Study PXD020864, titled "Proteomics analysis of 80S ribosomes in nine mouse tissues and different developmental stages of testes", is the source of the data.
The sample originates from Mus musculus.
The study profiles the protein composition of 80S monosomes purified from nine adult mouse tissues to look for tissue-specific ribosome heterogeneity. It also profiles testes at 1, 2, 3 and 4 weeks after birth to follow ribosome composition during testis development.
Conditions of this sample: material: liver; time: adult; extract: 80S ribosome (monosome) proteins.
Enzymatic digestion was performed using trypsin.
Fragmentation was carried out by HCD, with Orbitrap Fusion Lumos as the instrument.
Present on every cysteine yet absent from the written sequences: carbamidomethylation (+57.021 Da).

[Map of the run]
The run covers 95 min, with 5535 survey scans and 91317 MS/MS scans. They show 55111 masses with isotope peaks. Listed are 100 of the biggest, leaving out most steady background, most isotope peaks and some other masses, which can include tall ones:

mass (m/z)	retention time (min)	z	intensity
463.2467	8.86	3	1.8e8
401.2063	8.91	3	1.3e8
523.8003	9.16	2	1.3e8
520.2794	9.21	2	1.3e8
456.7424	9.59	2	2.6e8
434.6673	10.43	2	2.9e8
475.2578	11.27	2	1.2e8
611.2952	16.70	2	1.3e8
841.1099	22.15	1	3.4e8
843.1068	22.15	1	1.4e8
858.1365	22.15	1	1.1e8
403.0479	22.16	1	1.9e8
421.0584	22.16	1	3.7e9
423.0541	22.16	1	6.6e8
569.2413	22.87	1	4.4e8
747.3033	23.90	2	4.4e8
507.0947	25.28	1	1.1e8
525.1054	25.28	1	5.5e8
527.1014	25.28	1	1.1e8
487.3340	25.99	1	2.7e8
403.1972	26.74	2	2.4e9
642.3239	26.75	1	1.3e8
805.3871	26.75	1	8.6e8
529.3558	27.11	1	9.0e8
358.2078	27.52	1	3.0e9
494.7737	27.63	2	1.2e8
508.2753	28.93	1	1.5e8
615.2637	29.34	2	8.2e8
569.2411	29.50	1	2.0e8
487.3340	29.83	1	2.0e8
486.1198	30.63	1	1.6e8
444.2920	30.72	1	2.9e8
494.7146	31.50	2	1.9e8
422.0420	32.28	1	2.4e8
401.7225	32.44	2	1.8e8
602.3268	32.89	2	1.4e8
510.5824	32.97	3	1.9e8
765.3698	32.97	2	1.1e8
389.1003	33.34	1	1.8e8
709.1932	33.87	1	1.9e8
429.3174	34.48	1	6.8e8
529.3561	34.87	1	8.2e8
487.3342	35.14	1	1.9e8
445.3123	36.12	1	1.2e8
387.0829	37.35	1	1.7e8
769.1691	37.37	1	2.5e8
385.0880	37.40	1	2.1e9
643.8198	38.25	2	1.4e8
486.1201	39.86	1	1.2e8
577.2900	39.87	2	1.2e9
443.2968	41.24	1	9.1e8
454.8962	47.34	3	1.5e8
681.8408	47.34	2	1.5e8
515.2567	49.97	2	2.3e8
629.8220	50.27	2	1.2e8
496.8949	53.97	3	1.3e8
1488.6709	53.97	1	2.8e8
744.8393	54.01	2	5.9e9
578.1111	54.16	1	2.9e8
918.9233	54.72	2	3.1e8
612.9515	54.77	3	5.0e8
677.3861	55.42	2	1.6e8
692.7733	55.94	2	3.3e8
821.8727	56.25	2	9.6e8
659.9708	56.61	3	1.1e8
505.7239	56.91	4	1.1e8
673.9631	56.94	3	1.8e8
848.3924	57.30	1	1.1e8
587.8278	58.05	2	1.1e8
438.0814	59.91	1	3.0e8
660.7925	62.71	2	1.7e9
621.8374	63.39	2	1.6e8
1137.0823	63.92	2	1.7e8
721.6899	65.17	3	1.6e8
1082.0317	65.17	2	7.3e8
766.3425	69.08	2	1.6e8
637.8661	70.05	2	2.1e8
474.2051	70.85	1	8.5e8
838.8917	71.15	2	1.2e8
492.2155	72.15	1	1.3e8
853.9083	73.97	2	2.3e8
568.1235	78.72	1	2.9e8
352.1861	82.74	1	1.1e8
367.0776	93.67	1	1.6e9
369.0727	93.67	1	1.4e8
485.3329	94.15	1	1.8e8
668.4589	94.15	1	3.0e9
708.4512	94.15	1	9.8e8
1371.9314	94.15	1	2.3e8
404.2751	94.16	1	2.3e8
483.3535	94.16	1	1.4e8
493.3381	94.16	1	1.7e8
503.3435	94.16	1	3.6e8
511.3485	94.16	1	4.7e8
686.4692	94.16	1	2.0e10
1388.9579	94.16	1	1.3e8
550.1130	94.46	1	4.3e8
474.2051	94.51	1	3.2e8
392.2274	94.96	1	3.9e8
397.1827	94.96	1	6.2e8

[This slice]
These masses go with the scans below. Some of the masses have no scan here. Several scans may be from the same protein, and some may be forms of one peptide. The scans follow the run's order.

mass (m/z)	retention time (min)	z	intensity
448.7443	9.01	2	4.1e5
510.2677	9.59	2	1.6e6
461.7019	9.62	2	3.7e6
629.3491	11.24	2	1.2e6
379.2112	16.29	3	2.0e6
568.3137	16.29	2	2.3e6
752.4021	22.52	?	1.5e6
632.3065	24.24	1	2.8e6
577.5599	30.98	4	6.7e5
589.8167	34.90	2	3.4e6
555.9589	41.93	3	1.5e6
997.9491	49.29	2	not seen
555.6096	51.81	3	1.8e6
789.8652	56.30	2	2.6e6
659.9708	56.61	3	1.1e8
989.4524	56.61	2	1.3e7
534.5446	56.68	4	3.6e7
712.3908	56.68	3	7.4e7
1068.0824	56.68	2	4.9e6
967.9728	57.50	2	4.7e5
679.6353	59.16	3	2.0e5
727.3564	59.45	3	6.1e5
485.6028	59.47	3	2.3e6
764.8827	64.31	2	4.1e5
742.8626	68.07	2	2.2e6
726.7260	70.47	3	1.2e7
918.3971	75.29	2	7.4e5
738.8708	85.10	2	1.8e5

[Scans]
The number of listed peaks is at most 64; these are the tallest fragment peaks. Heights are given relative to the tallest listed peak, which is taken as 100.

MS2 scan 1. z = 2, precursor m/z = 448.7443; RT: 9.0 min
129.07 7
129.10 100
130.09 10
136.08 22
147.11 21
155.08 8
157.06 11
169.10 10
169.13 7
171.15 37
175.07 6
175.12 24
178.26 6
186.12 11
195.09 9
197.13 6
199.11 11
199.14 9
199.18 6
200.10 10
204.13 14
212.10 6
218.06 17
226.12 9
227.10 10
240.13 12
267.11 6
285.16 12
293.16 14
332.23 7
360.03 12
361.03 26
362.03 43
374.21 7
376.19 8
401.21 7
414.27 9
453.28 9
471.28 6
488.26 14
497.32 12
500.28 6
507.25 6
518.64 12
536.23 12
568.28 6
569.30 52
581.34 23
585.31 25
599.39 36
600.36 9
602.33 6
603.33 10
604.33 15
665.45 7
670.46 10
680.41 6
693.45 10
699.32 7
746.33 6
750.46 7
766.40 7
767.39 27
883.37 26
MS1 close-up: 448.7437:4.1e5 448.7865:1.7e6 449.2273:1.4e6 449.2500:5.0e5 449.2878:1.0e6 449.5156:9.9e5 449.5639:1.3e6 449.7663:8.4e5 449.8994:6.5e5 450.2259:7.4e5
Call: unknown

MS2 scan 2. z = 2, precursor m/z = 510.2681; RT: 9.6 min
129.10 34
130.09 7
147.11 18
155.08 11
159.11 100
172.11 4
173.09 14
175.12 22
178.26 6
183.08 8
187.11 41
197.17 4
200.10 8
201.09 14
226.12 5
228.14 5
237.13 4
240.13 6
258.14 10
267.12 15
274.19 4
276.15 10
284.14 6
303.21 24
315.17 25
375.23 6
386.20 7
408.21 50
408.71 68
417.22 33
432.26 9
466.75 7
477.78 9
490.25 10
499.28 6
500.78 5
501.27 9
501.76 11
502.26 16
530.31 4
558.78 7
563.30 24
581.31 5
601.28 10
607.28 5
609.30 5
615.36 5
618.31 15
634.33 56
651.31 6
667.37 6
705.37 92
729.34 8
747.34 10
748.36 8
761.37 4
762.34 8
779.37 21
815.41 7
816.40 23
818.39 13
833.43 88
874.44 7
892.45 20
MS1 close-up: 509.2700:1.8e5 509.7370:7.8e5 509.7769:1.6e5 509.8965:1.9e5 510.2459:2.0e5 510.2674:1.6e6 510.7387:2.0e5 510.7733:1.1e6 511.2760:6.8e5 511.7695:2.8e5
Call: SVQAAMEKR
Assignment confidence: 0.99
Protein: Delta(3,5)-Delta(2,4)-dienoyl-CoA isomerase, mitochondrial (Ech1, O35459)
Peak annotations: [(175.12, "y1 +R"), (303.21, "y2 +K"), (432.26, "y3 +E"), (563.30, "y4 +M"), (634.33, "y5 +A"), (705.37, "y6 +A"), (833.43, "y7 +Q"), (417.22, "y7++"), (466.75, "y8++ +V"), (187.11, "b2 +SV"), (315.17, "b3 +Q"), (386.20, "b4 +A"), (815.41, "y7-H2O"), (816.40, "y7-NH3"), (408.21, "y7-H2O++"), (408.71, "y7-NH3++"), (159.11, "a2"), (172.11, "internal-QA-CO"), (200.10, "internal-QA"), (228.14, "internal-VQ"), (240.13, "internal-EK-H2O"), (258.14, "internal-EK")]
Looks chimeric with: EAAEQDVEK (2+), giving y1 147.11, b2 201.09, y2 276.15, y3 375.23, y4 490.25, y5 618.31, y7 818.39

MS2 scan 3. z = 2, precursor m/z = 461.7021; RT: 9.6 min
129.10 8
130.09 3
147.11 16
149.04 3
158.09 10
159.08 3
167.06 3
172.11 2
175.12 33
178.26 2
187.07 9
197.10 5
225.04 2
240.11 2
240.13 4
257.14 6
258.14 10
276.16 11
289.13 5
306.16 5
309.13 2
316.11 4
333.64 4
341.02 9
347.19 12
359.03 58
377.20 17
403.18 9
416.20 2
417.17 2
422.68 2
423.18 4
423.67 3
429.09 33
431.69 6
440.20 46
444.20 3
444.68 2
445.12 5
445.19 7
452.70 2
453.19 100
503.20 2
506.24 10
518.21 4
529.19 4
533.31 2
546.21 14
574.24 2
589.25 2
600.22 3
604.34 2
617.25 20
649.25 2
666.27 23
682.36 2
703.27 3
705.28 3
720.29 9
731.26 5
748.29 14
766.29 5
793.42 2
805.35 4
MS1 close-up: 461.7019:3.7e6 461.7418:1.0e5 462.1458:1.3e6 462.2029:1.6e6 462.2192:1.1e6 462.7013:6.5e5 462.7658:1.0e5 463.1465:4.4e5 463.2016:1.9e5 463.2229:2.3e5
Call: (carb)-GRCEAMR
Assignment confidence: 0.85
Protein: Glutathione S-transferase P 1 (Gstp1, P19157) (or a close relative)
Peak annotations: [(175.12, "y1 +R"), (306.16, "y2 +M"), (377.20, "y3 +A"), (506.24, "y4 +E"), (666.27, "y5 +C"), (333.64, "y5++"), (257.14, "b2 +(carb)-GR"), (417.17, "b3 +C"), (546.21, "b4 +E"), (617.25, "b5 +A"), (309.13, "b5++"), (748.29, "b6 +M"), (158.09, "y1-NH3"), (289.13, "y2-NH3"), (649.25, "y5-NH3"), (805.35, "y6-NH3"), (403.18, "y6-NH3++"), (240.11, "b2-NH3"), (529.19, "b4-NH3"), (600.22, "b5-NH3"), (731.26, "b6-NH3"), (518.21, "a4"), (589.25, "a5"), (720.29, "a6"), (452.70, "p-H2O++"), (453.19, "p-NH3++")]

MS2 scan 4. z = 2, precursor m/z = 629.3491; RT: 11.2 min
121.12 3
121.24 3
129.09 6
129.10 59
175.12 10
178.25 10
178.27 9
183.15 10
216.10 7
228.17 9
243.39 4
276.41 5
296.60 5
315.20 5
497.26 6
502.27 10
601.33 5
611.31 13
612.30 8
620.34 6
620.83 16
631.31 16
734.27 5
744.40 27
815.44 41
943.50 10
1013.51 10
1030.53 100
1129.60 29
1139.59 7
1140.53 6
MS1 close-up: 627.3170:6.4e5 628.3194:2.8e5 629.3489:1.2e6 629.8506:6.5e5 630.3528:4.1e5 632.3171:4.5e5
Call: KVSQALEQQAR
Assignment confidence: 0.99
Protein: Bone marrow stromal antigen 2 (Bst2, Q8R2Q8)
Peak annotations: [(175.12, "y1 +R"), (502.27, "y4 +QQA"), (631.31, "y5 +E"), (744.40, "y6 +L"), (815.44, "y7 +A"), (943.50, "y8 +Q"), (1030.53, "y9 +S"), (1129.60, "y10 +V"), (228.17, "b2 +KV"), (315.20, "b3 +S"), (1013.51, "y9-NH3"), (497.26, "b5-NH3"), (620.34, "p-H2O++"), (620.83, "p-NH3++"), (216.10, "internal-SQ")]

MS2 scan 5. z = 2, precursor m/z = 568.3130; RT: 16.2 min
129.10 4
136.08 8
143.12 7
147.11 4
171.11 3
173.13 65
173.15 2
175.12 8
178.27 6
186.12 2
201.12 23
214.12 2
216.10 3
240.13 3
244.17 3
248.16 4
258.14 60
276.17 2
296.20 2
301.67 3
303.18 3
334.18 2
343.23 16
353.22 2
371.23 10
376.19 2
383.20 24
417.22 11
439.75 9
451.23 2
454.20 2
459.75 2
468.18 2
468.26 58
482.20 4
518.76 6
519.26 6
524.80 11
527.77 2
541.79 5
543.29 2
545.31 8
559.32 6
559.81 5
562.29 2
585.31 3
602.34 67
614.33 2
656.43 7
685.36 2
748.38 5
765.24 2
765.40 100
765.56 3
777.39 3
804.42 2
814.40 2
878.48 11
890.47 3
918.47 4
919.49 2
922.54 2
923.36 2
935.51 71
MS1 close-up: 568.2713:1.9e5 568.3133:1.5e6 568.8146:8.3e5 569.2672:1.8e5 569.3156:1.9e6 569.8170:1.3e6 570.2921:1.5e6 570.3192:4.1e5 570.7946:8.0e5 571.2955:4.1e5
Call: SLGLYGKNQR
Assignment confidence: 0.99
Protein: Glutathione S-transferase P 1 (Gstp1, P19157) (or a close relative)
Peak annotations: [(175.12, "y1 +R"), (303.18, "y2 +Q"), (417.22, "y3 +N"), (545.31, "y4 +K"), (602.34, "y5 +G"), (301.67, "y5++"), (765.40, "y6 +Y"), (383.20, "y6++"), (878.48, "y7 +L"), (439.75, "y7++"), (935.51, "y8 +G"), (468.26, "y8++"), (524.80, "y9++ +L"), (201.12, "b2 +SL"), (258.14, "b3 +G"), (371.23, "b4 +L"), (585.31, "y5-NH3"), (748.38, "y6-NH3"), (918.47, "y8-NH3"), (459.75, "y8-NH3++"), (240.13, "b3-H2O"), (353.22, "b4-H2O"), (173.13, "a2"), (343.23, "a4"), (559.81, "p-NH3++"), (143.12, "internal-LG-CO"), (171.11, "internal-LG"), (186.12, "internal-GK"), (334.18, "internal-GLY"), (136.08, "immonium Y")]

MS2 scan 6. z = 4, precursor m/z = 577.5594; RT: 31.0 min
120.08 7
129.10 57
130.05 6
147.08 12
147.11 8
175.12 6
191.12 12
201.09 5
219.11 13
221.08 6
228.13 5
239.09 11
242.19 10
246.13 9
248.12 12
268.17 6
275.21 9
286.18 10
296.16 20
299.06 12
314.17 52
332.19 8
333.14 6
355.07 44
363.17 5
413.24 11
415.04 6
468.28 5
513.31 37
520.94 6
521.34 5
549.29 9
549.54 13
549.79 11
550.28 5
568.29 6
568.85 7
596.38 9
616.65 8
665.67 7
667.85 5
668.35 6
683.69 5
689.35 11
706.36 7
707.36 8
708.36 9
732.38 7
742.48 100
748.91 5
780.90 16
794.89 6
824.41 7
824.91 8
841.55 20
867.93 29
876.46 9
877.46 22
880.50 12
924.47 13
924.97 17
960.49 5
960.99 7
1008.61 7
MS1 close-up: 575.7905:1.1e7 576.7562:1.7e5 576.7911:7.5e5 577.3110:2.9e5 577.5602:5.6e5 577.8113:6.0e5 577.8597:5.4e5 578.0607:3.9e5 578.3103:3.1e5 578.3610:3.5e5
Call: IKAFLSSPEHVNRPINGN(deam)GKQ
Assignment confidence: 0.50
Runners-up: IKAFLSSPEHVNRPIN(deam)GNGKQ (prob. 0.35); IKAFLSSPEHVN(deam)RPINGNGKQ (prob. 0.05)
The site of the modification is ambiguous.
Protein: Glutathione S-transferase P 1 (Gstp1, P19157) (or a close relative)
Peak annotations (top candidate): [(147.08, "y1 +Q"), (332.19, "y3 +GK"), (549.79, "y10++"), (667.85, "y12++ +HV"), (732.38, "y13++ +E"), (780.90, "y14++ +P"), (520.94, "y14+++"), (824.41, "y15++ +S"), (867.93, "y16++ +S"), (924.47, "y17++ +L"), (616.65, "y17+++"), (665.67, "y18+++ +F"), (689.35, "y19+++ +A"), (549.29, "y20++++ +K"), (242.19, "b2 +IK"), (130.05, "y1-NH3"), (120.08, "immonium F"), (549.54, "y20++++ M+1"), (668.35, "y12++ M+1"), (824.91, "y15++ M+1"), (924.97, "y17++ M+1")]

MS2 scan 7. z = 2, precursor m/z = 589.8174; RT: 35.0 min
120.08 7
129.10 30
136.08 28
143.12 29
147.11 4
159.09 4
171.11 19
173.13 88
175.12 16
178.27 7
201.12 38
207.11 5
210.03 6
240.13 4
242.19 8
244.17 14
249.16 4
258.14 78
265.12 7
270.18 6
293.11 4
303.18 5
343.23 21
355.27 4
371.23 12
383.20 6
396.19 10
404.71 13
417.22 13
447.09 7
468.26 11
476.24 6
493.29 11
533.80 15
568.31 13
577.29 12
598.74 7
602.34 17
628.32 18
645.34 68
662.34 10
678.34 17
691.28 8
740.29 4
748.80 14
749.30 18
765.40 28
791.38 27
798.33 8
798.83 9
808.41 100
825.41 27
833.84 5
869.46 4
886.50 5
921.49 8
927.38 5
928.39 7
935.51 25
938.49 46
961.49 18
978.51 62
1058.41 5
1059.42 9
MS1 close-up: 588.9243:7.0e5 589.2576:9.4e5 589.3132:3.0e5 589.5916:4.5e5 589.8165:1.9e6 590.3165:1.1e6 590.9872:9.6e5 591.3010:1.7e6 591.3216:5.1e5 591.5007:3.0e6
Compared with scan 5, the neutral mass is about 43.01 Da heavier. Shared peaks include scan 5's b2, b3, b4, y1, y2 and y3. Shifted by that mass, divided by the ion's charge: that scan's y5 to 645.34, y6 to 808.41, y6++ to 404.71, y7 to 921.49, y8 to 978.51.
Call: SLGLYGK(carb)NQR
Assignment confidence: 0.90
Protein: Glutathione S-transferase P 1 (Gstp1, P19157) (or a close relative)
Peak annotations: [(175.12, "y1 +R"), (303.18, "y2 +Q"), (417.22, "y3 +N"), (645.34, "y5 +GK(carb)"), (808.41, "y6 +Y"), (404.71, "y6++"), (921.49, "y7 +L"), (978.51, "y8 +G"), (201.12, "b2 +SL"), (258.14, "b3 +G"), (371.23, "b4 +L"), (628.32, "y5-NH3"), (791.38, "y6-NH3"), (396.19, "y6-NH3++"), (961.49, "y8-NH3"), (240.13, "b3-H2O"), (173.13, "a2"), (343.23, "a4"), (143.12, "internal-LG-CO"), (171.11, "internal-LG"), (136.08, "immonium Y")]

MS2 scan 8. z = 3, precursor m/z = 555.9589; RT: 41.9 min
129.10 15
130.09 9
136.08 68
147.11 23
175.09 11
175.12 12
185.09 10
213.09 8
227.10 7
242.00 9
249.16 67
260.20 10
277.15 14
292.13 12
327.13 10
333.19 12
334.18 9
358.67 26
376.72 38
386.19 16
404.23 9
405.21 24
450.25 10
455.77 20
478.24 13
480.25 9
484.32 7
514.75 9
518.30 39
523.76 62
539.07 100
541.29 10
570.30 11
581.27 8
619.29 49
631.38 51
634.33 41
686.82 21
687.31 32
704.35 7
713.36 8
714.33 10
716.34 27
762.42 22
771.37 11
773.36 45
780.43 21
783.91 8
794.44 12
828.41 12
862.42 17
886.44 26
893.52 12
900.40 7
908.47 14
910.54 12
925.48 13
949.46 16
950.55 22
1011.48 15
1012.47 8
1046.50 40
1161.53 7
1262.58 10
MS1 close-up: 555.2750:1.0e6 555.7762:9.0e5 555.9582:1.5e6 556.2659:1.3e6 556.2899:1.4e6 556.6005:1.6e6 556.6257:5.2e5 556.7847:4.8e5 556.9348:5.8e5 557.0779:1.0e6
Call: VGERQPLLGPPESMR
Assignment confidence: 0.90
Protein: Eukaryotic translation initiation factor 3 subunit C (Eif3c, Q8R1B4)
Peak annotations: [(175.12, "y1 +R"), (619.29, "y5"), (716.34, "y6 +P"), (358.67, "y6++"), (773.36, "y7 +G"), (886.44, "y8 +L"), (783.91, "y14++"), (570.30, "b5"), (334.18, "b6++ +P"), (780.43, "b7 +L"), (893.52, "b8 +L"), (950.55, "b9 +G"), (762.42, "b7-H2O"), (129.10, "a2")]

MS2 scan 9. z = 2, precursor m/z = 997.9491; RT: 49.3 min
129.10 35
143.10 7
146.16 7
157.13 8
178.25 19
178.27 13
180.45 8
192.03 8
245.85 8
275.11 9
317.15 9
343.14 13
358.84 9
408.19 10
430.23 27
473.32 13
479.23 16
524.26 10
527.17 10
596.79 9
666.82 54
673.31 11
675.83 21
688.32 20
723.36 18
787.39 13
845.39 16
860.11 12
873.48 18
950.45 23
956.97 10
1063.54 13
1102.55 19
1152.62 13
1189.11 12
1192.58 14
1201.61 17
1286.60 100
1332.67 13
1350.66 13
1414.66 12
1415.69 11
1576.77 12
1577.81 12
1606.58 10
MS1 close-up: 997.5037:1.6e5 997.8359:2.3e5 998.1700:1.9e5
Call: EAAQM(ox)DMVNDGVEDLRGK via the M+1 peak
Assignment confidence: 0.85
Protein: Glutathione S-transferase P 1 (Gstp1, P19157)
Peak annotations: [(473.32, "y4"), (873.48, "y8"), (1102.55, "y10 +ND"), (1201.61, "y11 +V"), (1332.67, "y12 +M"), (129.10, "y1-H2O")]

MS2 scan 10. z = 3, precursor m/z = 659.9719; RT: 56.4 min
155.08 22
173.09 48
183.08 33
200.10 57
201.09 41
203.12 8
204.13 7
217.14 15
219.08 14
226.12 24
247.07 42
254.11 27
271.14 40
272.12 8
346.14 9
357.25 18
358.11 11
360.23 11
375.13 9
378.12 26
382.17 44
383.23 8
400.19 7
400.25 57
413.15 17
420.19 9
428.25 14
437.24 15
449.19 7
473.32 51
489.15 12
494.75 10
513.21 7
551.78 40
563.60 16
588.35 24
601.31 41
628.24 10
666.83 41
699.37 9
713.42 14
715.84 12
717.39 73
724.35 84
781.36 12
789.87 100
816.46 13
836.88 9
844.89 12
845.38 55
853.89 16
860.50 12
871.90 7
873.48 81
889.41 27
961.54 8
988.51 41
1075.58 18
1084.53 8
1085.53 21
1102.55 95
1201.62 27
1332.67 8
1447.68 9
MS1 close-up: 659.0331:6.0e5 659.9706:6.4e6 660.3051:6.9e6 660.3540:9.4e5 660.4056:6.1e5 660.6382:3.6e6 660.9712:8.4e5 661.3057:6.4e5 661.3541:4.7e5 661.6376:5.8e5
Call: EAAQMDMVNDGVEDLRGK
Assignment confidence: 0.99
Protein: Glutathione S-transferase P 1 (Gstp1, P19157)
Peak annotations: [(204.13, "y2 +GK"), (360.23, "y3 +R"), (473.32, "y4 +L"), (588.35, "y5 +D"), (717.39, "y6 +E"), (816.46, "y7 +V"), (873.48, "y8 +G"), (437.24, "y8++"), (988.51, "y9 +D"), (494.75, "y9++"), (1102.55, "y10 +N"), (551.78, "y10++"), (1201.62, "y11 +V"), (601.31, "y11++"), (666.83, "y12++ +M"), (1447.68, "y13 +D"), (724.35, "y13++"), (789.87, "y14++ +M"), (853.89, "y15++ +Q"), (889.41, "y16++ +A"), (201.09, "b2 +EA"), (272.12, "b3 +A"), (400.19, "b4 +Q"), (699.37, "y6-H2O"), (1084.53, "y10-H2O"), (1085.53, "y10-NH3"), (715.84, "y13-NH3++"), (781.36, "y14-NH3++"), (844.89, "y15-H2O++"), (845.38, "y15-NH3++"), (183.08, "b2-H2O"), (254.11, "b3-H2O"), (382.17, "b4-H2O"), (513.21, "b5-H2O"), (628.24, "b6-H2O"), (173.09, "a2"), (200.10, "internal-AQ"), (219.08, "internal-MD-CO"), (247.07, "internal-MD"), (271.14, "internal-AAQ"), (346.14, "internal-DMV"), (375.13, "internal-QMD"), (378.12, "internal-MDM")]

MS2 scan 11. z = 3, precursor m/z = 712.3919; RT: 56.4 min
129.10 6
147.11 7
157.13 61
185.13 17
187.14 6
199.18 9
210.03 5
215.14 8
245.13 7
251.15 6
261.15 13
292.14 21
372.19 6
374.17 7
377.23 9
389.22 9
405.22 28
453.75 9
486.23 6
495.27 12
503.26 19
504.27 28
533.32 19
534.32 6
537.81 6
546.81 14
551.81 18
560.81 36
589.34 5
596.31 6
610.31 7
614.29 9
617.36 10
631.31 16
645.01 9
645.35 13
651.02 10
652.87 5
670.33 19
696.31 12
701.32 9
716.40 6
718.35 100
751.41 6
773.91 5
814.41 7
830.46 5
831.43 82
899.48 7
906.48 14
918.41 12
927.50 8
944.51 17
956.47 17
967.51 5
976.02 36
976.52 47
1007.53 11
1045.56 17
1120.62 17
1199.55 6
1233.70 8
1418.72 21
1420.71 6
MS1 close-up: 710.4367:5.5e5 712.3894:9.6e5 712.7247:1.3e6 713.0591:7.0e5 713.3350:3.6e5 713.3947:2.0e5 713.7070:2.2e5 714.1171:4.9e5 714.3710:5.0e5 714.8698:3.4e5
Call: ALPGHLKPFETLLSQNQGGK
Assignment confidence: 0.99
Protein: Glutathione S-transferase P 1 (Gstp1, P19157) (or a close relative)
Peak annotations: [(147.11, "y1 +K"), (261.15, "y3 +GG"), (389.22, "y4 +Q"), (503.26, "y5 +N"), (631.31, "y6 +Q"), (718.35, "y7 +S"), (831.43, "y8 +L"), (944.51, "y9 +L"), (1045.56, "y10 +T"), (1418.72, "y13 +PFE"), (773.91, "y14++ +K"), (830.46, "y15++ +L"), (927.50, "y17++ +GH"), (976.02, "y18++ +P"), (651.02, "y18+++"), (185.13, "b2 +AL"), (652.87, "b12++"), (129.10, "y1-H2O"), (372.19, "y4-NH3"), (486.23, "y5-NH3"), (614.29, "y6-NH3"), (701.32, "y7-NH3"), (814.41, "y8-NH3"), (967.51, "y18-NH3++"), (157.13, "a2"), (187.14, "internal-TL-CO"), (215.14, "internal-TL"), (245.13, "internal-PF"), (251.15, "internal-HL"), (292.14, "internal-PGH"), (374.17, "internal-PFE"), (405.22, "internal-LPGH"), (533.32, "internal-PGHLK"), (976.52, "y18++ M+1")]

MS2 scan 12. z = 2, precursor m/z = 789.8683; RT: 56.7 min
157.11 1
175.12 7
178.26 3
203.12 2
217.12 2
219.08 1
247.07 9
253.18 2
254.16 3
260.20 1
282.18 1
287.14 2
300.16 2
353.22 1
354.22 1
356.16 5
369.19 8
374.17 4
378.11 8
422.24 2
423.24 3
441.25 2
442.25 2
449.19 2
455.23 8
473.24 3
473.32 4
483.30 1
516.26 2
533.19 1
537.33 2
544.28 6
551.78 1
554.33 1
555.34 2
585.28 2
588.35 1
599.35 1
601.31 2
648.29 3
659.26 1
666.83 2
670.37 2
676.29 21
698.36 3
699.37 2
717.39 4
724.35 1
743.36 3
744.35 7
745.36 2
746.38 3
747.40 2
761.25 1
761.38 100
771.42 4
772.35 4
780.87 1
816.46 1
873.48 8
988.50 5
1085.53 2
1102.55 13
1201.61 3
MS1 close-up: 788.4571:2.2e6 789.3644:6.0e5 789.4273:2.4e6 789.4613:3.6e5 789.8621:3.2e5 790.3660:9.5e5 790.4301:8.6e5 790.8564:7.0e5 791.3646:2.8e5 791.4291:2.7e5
Against scan 10, this peptide measures about 399.17 Da lighter. The peaks in common include scan 10's y7, y8, y9, y10, y10++, y11, y11++ and y12++.
Call: MDMVNDGVEDLRGK
Assignment confidence: 0.99
Protein: Glutathione S-transferase P 1 (Gstp1, P19157)
Peak annotations: [(473.32, "y4"), (588.35, "y5 +D"), (717.39, "y6 +E"), (816.46, "y7 +V"), (873.48, "y8 +G"), (988.50, "y9 +D"), (1102.55, "y10 +N"), (551.78, "y10++"), (1201.61, "y11 +V"), (601.31, "y11++"), (666.83, "y12++ +M"), (247.07, "b2 +MD"), (378.11, "b3 +M"), (1085.53, "y10-NH3"), (219.08, "a2")]

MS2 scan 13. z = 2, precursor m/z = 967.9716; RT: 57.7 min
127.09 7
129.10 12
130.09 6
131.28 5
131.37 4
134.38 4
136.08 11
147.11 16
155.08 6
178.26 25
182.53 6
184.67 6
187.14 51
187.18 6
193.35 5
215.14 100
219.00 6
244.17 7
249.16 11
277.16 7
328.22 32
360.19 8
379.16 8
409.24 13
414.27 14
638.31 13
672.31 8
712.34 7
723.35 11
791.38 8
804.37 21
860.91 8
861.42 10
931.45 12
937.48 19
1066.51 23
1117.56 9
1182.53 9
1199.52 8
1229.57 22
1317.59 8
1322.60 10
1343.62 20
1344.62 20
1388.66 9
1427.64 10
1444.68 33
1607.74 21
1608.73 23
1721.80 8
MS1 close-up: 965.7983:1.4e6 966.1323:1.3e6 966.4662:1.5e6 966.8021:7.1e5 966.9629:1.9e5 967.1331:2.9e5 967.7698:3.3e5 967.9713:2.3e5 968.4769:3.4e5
Call: TLIYTNYENGKNDYVK
Assignment confidence: 0.90
Protein: Glutathione S-transferase P 1 (Gstp1, P19157)
Peak annotations: [(147.11, "y1 +K"), (409.24, "y3 +YV"), (638.31, "y5 +ND"), (937.48, "y8 +NGK"), (1066.51, "y9 +E"), (1229.57, "y10 +Y"), (1343.62, "y11 +N"), (672.31, "y11++"), (1444.68, "y12 +T"), (1607.74, "y13 +Y"), (804.37, "y13++"), (860.91, "y14++ +I"), (215.14, "b2 +TL"), (328.22, "b3 +I"), (129.10, "y1-H2O"), (130.09, "y1-NH3"), (1427.64, "y12-NH3"), (187.14, "a2"), (249.16, "internal-IY-CO"), (277.16, "internal-IY"), (379.16, "internal-YTN"), (136.08, "immonium Y"), (1344.62, "y11 M+1"), (1608.73, "y13 M+1")]

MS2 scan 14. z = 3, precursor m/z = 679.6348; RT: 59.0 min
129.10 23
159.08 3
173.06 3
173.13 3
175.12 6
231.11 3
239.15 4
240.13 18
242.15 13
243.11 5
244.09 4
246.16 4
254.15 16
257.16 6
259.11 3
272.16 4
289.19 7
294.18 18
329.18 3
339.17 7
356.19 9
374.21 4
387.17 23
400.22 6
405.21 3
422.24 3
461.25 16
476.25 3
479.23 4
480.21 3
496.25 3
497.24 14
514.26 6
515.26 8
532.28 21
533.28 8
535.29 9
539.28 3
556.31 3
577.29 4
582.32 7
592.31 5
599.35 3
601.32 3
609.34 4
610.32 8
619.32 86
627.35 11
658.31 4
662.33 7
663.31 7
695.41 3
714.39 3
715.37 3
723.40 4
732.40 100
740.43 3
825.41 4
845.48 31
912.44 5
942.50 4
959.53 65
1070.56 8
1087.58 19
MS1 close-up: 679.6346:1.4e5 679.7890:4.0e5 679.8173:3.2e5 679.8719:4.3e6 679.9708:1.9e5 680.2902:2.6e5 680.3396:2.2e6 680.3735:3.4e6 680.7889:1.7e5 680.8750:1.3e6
Call: unknown

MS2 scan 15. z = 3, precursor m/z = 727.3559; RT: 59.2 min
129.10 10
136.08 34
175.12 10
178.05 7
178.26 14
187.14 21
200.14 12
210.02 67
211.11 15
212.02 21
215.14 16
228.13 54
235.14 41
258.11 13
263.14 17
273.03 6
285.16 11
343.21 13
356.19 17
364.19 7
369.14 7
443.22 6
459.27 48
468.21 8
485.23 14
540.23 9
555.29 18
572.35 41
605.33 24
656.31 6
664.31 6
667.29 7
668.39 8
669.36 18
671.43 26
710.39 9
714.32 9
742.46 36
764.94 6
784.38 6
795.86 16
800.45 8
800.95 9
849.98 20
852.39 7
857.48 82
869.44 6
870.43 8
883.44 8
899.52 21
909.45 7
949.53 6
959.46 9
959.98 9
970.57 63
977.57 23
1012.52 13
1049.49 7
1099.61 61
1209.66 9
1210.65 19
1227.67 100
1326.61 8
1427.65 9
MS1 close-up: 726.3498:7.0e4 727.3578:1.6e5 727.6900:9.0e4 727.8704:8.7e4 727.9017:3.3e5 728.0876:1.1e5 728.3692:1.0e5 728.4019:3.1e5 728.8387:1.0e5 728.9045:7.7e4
Call: YVTLIYTNYEN(-nh3)GKNDYVK
Assignment confidence: 0.15
Runners-up: YVTLIYTNYENGKN(-nh3)DYVK (prob. 0.15); YVTLIYTN(-nh3)YENGKNDYVK (prob. 0.05)
The site of the modification is ambiguous.
Protein: Glutathione S-transferase P 1 (Gstp1, P19157), if the peptide is right
Peak annotations (top candidate): [(1049.49, "y9"), (1326.61, "y11 +NY"), (1427.65, "y12 +T"), (714.32, "y12++"), (795.86, "y13++ +Y"), (852.39, "y14++ +I"), (959.46, "y16++ +TL"), (263.14, "b2 +YV"), (364.19, "b3 +T"), (129.10, "y1-H2O"), (459.27, "b4-H2O"), (572.35, "b5-H2O"), (235.14, "a2"), (136.08, "immonium Y")]

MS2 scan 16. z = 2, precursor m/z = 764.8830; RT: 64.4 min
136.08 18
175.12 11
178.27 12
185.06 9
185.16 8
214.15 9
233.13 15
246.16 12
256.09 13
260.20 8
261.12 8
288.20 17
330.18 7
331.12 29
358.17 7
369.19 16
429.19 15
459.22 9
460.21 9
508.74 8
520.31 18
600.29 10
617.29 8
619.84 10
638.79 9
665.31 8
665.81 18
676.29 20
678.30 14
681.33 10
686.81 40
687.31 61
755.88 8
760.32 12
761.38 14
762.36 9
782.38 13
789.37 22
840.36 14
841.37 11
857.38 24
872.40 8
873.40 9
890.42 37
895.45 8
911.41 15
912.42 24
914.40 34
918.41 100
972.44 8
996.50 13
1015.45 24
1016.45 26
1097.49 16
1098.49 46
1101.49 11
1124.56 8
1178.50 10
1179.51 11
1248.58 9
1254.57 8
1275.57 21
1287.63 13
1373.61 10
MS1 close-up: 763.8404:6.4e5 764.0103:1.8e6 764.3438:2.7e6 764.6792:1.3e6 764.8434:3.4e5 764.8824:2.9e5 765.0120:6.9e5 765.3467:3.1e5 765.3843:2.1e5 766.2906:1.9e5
Call: QLYQTLTDYDIR
Assignment confidence: 0.90
Protein: Casein kinase II subunit alpha (Csnk2a1, Q60737)
Peak annotations: [(175.12, "y1 +R"), (288.20, "y2 +I"), (681.33, "y5 +DYD"), (782.38, "y6 +T"), (895.45, "y7 +L"), (996.50, "y8 +T"), (1124.56, "y9 +Q"), (1287.63, "y10 +Y"), (617.29, "b5-NH3"), (214.15, "a2"), (755.88, "p-H2O++"), (136.08, "immonium Y")]

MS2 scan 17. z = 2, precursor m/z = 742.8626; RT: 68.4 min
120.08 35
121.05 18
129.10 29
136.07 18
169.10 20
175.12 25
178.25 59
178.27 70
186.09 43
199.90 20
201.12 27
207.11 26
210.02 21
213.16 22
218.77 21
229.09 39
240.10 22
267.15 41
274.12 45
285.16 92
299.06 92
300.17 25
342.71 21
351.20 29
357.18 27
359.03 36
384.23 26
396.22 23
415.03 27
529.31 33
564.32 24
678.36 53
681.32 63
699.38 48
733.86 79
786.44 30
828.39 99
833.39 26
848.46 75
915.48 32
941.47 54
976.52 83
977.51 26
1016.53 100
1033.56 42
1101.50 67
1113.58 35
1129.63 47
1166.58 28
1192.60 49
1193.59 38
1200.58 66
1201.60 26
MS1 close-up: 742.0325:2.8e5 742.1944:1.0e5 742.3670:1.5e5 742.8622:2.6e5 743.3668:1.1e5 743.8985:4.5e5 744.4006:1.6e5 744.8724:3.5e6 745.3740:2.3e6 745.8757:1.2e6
Call: QGVVCIFGTGDFGK
Assignment confidence: 0.99
Protein: Metalloreductase STEAP4 (Steap4, Q923B6)
Peak annotations: [(351.20, "y3 +FGK"), (681.32, "y7"), (828.39, "y8 +F"), (941.47, "y9 +I"), (1101.50, "y10 +C"), (1200.58, "y11 +V"), (186.09, "b2 +QG"), (285.16, "b3 +V"), (384.23, "b4 +V"), (129.10, "y1-H2O"), (267.15, "b3-H2O"), (733.86, "p-H2O++"), (120.08, "immonium F")]

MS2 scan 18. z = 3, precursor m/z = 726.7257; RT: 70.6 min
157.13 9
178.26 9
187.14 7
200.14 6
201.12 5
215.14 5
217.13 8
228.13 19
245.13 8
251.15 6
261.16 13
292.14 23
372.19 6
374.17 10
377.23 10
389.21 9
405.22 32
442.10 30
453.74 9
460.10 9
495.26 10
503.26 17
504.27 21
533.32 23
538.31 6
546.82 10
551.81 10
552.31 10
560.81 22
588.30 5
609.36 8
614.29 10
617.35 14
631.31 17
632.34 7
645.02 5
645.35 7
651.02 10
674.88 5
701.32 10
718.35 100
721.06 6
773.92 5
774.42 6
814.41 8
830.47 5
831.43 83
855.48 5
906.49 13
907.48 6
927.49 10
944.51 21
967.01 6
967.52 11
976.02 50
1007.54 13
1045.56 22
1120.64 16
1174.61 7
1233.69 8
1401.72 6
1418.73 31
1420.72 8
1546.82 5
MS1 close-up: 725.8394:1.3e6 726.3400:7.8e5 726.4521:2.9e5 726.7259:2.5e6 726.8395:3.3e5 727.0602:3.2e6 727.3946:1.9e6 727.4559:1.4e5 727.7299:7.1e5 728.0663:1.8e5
Relative to scan 11, the neutral mass is about 43.00 Da heavier. Shared peaks include scan 11's y8, y9, y10, y13, y14++, y17++, y18++ and y18+++. Shifted by that mass: scan 11's b2 to 228.13.
Call: (carb)-ALPGHLKPFETLLSQNQGGK
Assignment confidence: 0.80
Protein: Glutathione S-transferase P 1 (Gstp1, P19157) (or a close relative), if the peptide is right
Peak annotations: [(261.16, "y3 +GGK"), (389.21, "y4 +Q"), (503.26, "y5 +N"), (631.31, "y6 +Q"), (718.35, "y7 +S"), (831.43, "y8 +L"), (944.51, "y9 +L"), (1045.56, "y10 +T"), (1174.61, "y11 +E"), (1418.73, "y13 +PF"), (1546.82, "y14 +K"), (773.92, "y14++"), (927.49, "y17++ +GHL"), (976.02, "y18++ +P"), (651.02, "y18+++"), (228.13, "b2 +(carb)-AL"), (372.19, "y4-NH3"), (614.29, "y6-NH3"), (701.32, "y7-NH3"), (814.41, "y8-NH3"), (967.01, "y18-H2O++"), (967.52, "y18-NH3++"), (1007.54, "b19-H2O++"), (200.14, "a2"), (721.06, "p-NH3+++"), (187.14, "internal-TL-CO"), (201.12, "internal-LS"), (215.14, "internal-TL"), (217.13, "internal-PF-CO"), (245.13, "internal-PF"), (251.15, "internal-HL"), (292.14, "internal-PGH"), (374.17, "internal-PFE"), (405.22, "internal-LPGH"), (533.32, "internal-PGHLK"), (588.30, "internal-PFETL"), (774.42, "y14++ M+1")]

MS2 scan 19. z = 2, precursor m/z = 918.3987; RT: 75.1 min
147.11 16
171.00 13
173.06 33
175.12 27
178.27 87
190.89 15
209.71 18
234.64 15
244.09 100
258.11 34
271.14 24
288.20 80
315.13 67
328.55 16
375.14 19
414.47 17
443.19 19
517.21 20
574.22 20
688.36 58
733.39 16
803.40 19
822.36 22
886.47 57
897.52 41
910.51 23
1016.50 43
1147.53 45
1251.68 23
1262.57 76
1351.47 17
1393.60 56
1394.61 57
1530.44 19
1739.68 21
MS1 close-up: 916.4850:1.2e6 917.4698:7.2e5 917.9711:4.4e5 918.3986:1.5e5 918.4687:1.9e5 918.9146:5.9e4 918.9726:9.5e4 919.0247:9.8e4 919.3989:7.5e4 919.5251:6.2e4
Call: (carb)-EAAQMDMVNDGVEDLR
Assignment confidence: 0.90
Protein: Glutathione S-transferase P 1 (Gstp1, P19157)
Peak annotations: [(175.12, "y1 +R"), (288.20, "y2 +L"), (688.36, "y6"), (1016.50, "y9 +VND"), (1147.53, "y10 +M"), (1262.57, "y11 +D"), (1393.60, "y12 +M"), (173.06, "b1 +(carb)-E"), (244.09, "b2 +A"), (315.13, "b3 +A"), (443.19, "b4 +Q"), (574.22, "b5 +M"), (271.14, "internal-AAQ"), (375.14, "internal-QMD"), (1394.61, "y12 M+1")]

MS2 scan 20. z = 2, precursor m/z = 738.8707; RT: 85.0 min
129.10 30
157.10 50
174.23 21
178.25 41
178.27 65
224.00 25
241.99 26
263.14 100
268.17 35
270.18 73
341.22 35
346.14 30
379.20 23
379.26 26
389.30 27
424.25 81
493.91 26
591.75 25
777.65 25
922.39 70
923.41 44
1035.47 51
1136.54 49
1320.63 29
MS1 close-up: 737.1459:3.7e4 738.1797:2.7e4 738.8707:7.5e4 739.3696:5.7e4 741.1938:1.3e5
Call: (carb)-ILATLSENNMEAK
Assignment confidence: 0.40
Protein: Large ribosomal subunit protein mL46 (Mrpl46, Q9EQI8), if the peptide is right
Peak annotations: [(922.39, "y8"), (1035.47, "y9 +L"), (1136.54, "y10 +T"), (1320.63, "y12 +LA"), (157.10, "b1 +(carb)-I"), (270.18, "b2 +L"), (341.22, "b3 +A"), (424.25, "b4-H2O"), (129.10, "a1")]

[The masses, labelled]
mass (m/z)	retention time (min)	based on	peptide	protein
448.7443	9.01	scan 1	unlabelled	-
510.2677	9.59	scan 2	SVQAAMEKR	Ech1
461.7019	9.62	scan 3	(carb)-GRCEAMR	Gstp1 (or a close relative)
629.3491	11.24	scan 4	KVSQALEQQAR	Bst2
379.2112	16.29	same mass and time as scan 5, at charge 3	SLGLYGKNQR	Gstp1 (or a close relative)
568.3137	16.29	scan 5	SLGLYGKNQR	Gstp1 (or a close relative)
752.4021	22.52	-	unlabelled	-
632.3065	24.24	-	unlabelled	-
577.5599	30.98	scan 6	IKAFLSSPEHVNRPINGN(deam)GKQ (site uncertain)	Gstp1 (or a close relative)
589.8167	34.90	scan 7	SLGLYGK(carb)NQR	Gstp1 (or a close relative)
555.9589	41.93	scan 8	VGERQPLLGPPESMR	Eif3c
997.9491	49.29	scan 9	EAAQM(ox)DMVNDGVEDLRGK via the M+1 peak	Gstp1
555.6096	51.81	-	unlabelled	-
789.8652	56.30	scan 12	MDMVNDGVEDLRGK	Gstp1
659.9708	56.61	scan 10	EAAQMDMVNDGVEDLRGK	Gstp1
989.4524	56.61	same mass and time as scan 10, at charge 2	EAAQMDMVNDGVEDLRGK	Gstp1
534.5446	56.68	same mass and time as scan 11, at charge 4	ALPGHLKPFETLLSQNQGGK	Gstp1 (or a close relative)
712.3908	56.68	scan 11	ALPGHLKPFETLLSQNQGGK	Gstp1 (or a close relative)
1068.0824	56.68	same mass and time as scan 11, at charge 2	ALPGHLKPFETLLSQNQGGK	Gstp1 (or a close relative)
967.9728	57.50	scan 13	TLIYTNYENGKNDYVK	Gstp1
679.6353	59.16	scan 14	unlabelled	-
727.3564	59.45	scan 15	YVTLIYTNYEN(-nh3)GKNDYVK (only a guess)	Gstp1, if the peptide is right
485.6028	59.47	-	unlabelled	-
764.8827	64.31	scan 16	QLYQTLTDYDIR	Csnk2a1
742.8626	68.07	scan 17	QGVVCIFGTGDFGK	Steap4
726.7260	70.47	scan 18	(carb)-ALPGHLKPFETLLSQNQGGK (uncertain)	Gstp1 (or a close relative), if the peptide is right
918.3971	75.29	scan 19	(carb)-EAAQMDMVNDGVEDLR	Gstp1
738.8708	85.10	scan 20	(carb)-ILATLSENNMEAK (only a guess)	Mrpl46, if the peptide is right

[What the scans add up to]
- Scans 3, 5, 6, 7, 9, 10, 11, 12, 13 and 19: 8 peptides of Glutathione S-transferase P 1 (Gstp1, P19157). These scans cover residues 13-19, 76-103, 106-141 and 190-210 of its 210 residues. 4 of the peptides could also come from a close relative. Scans 15 and 18 may belong here too.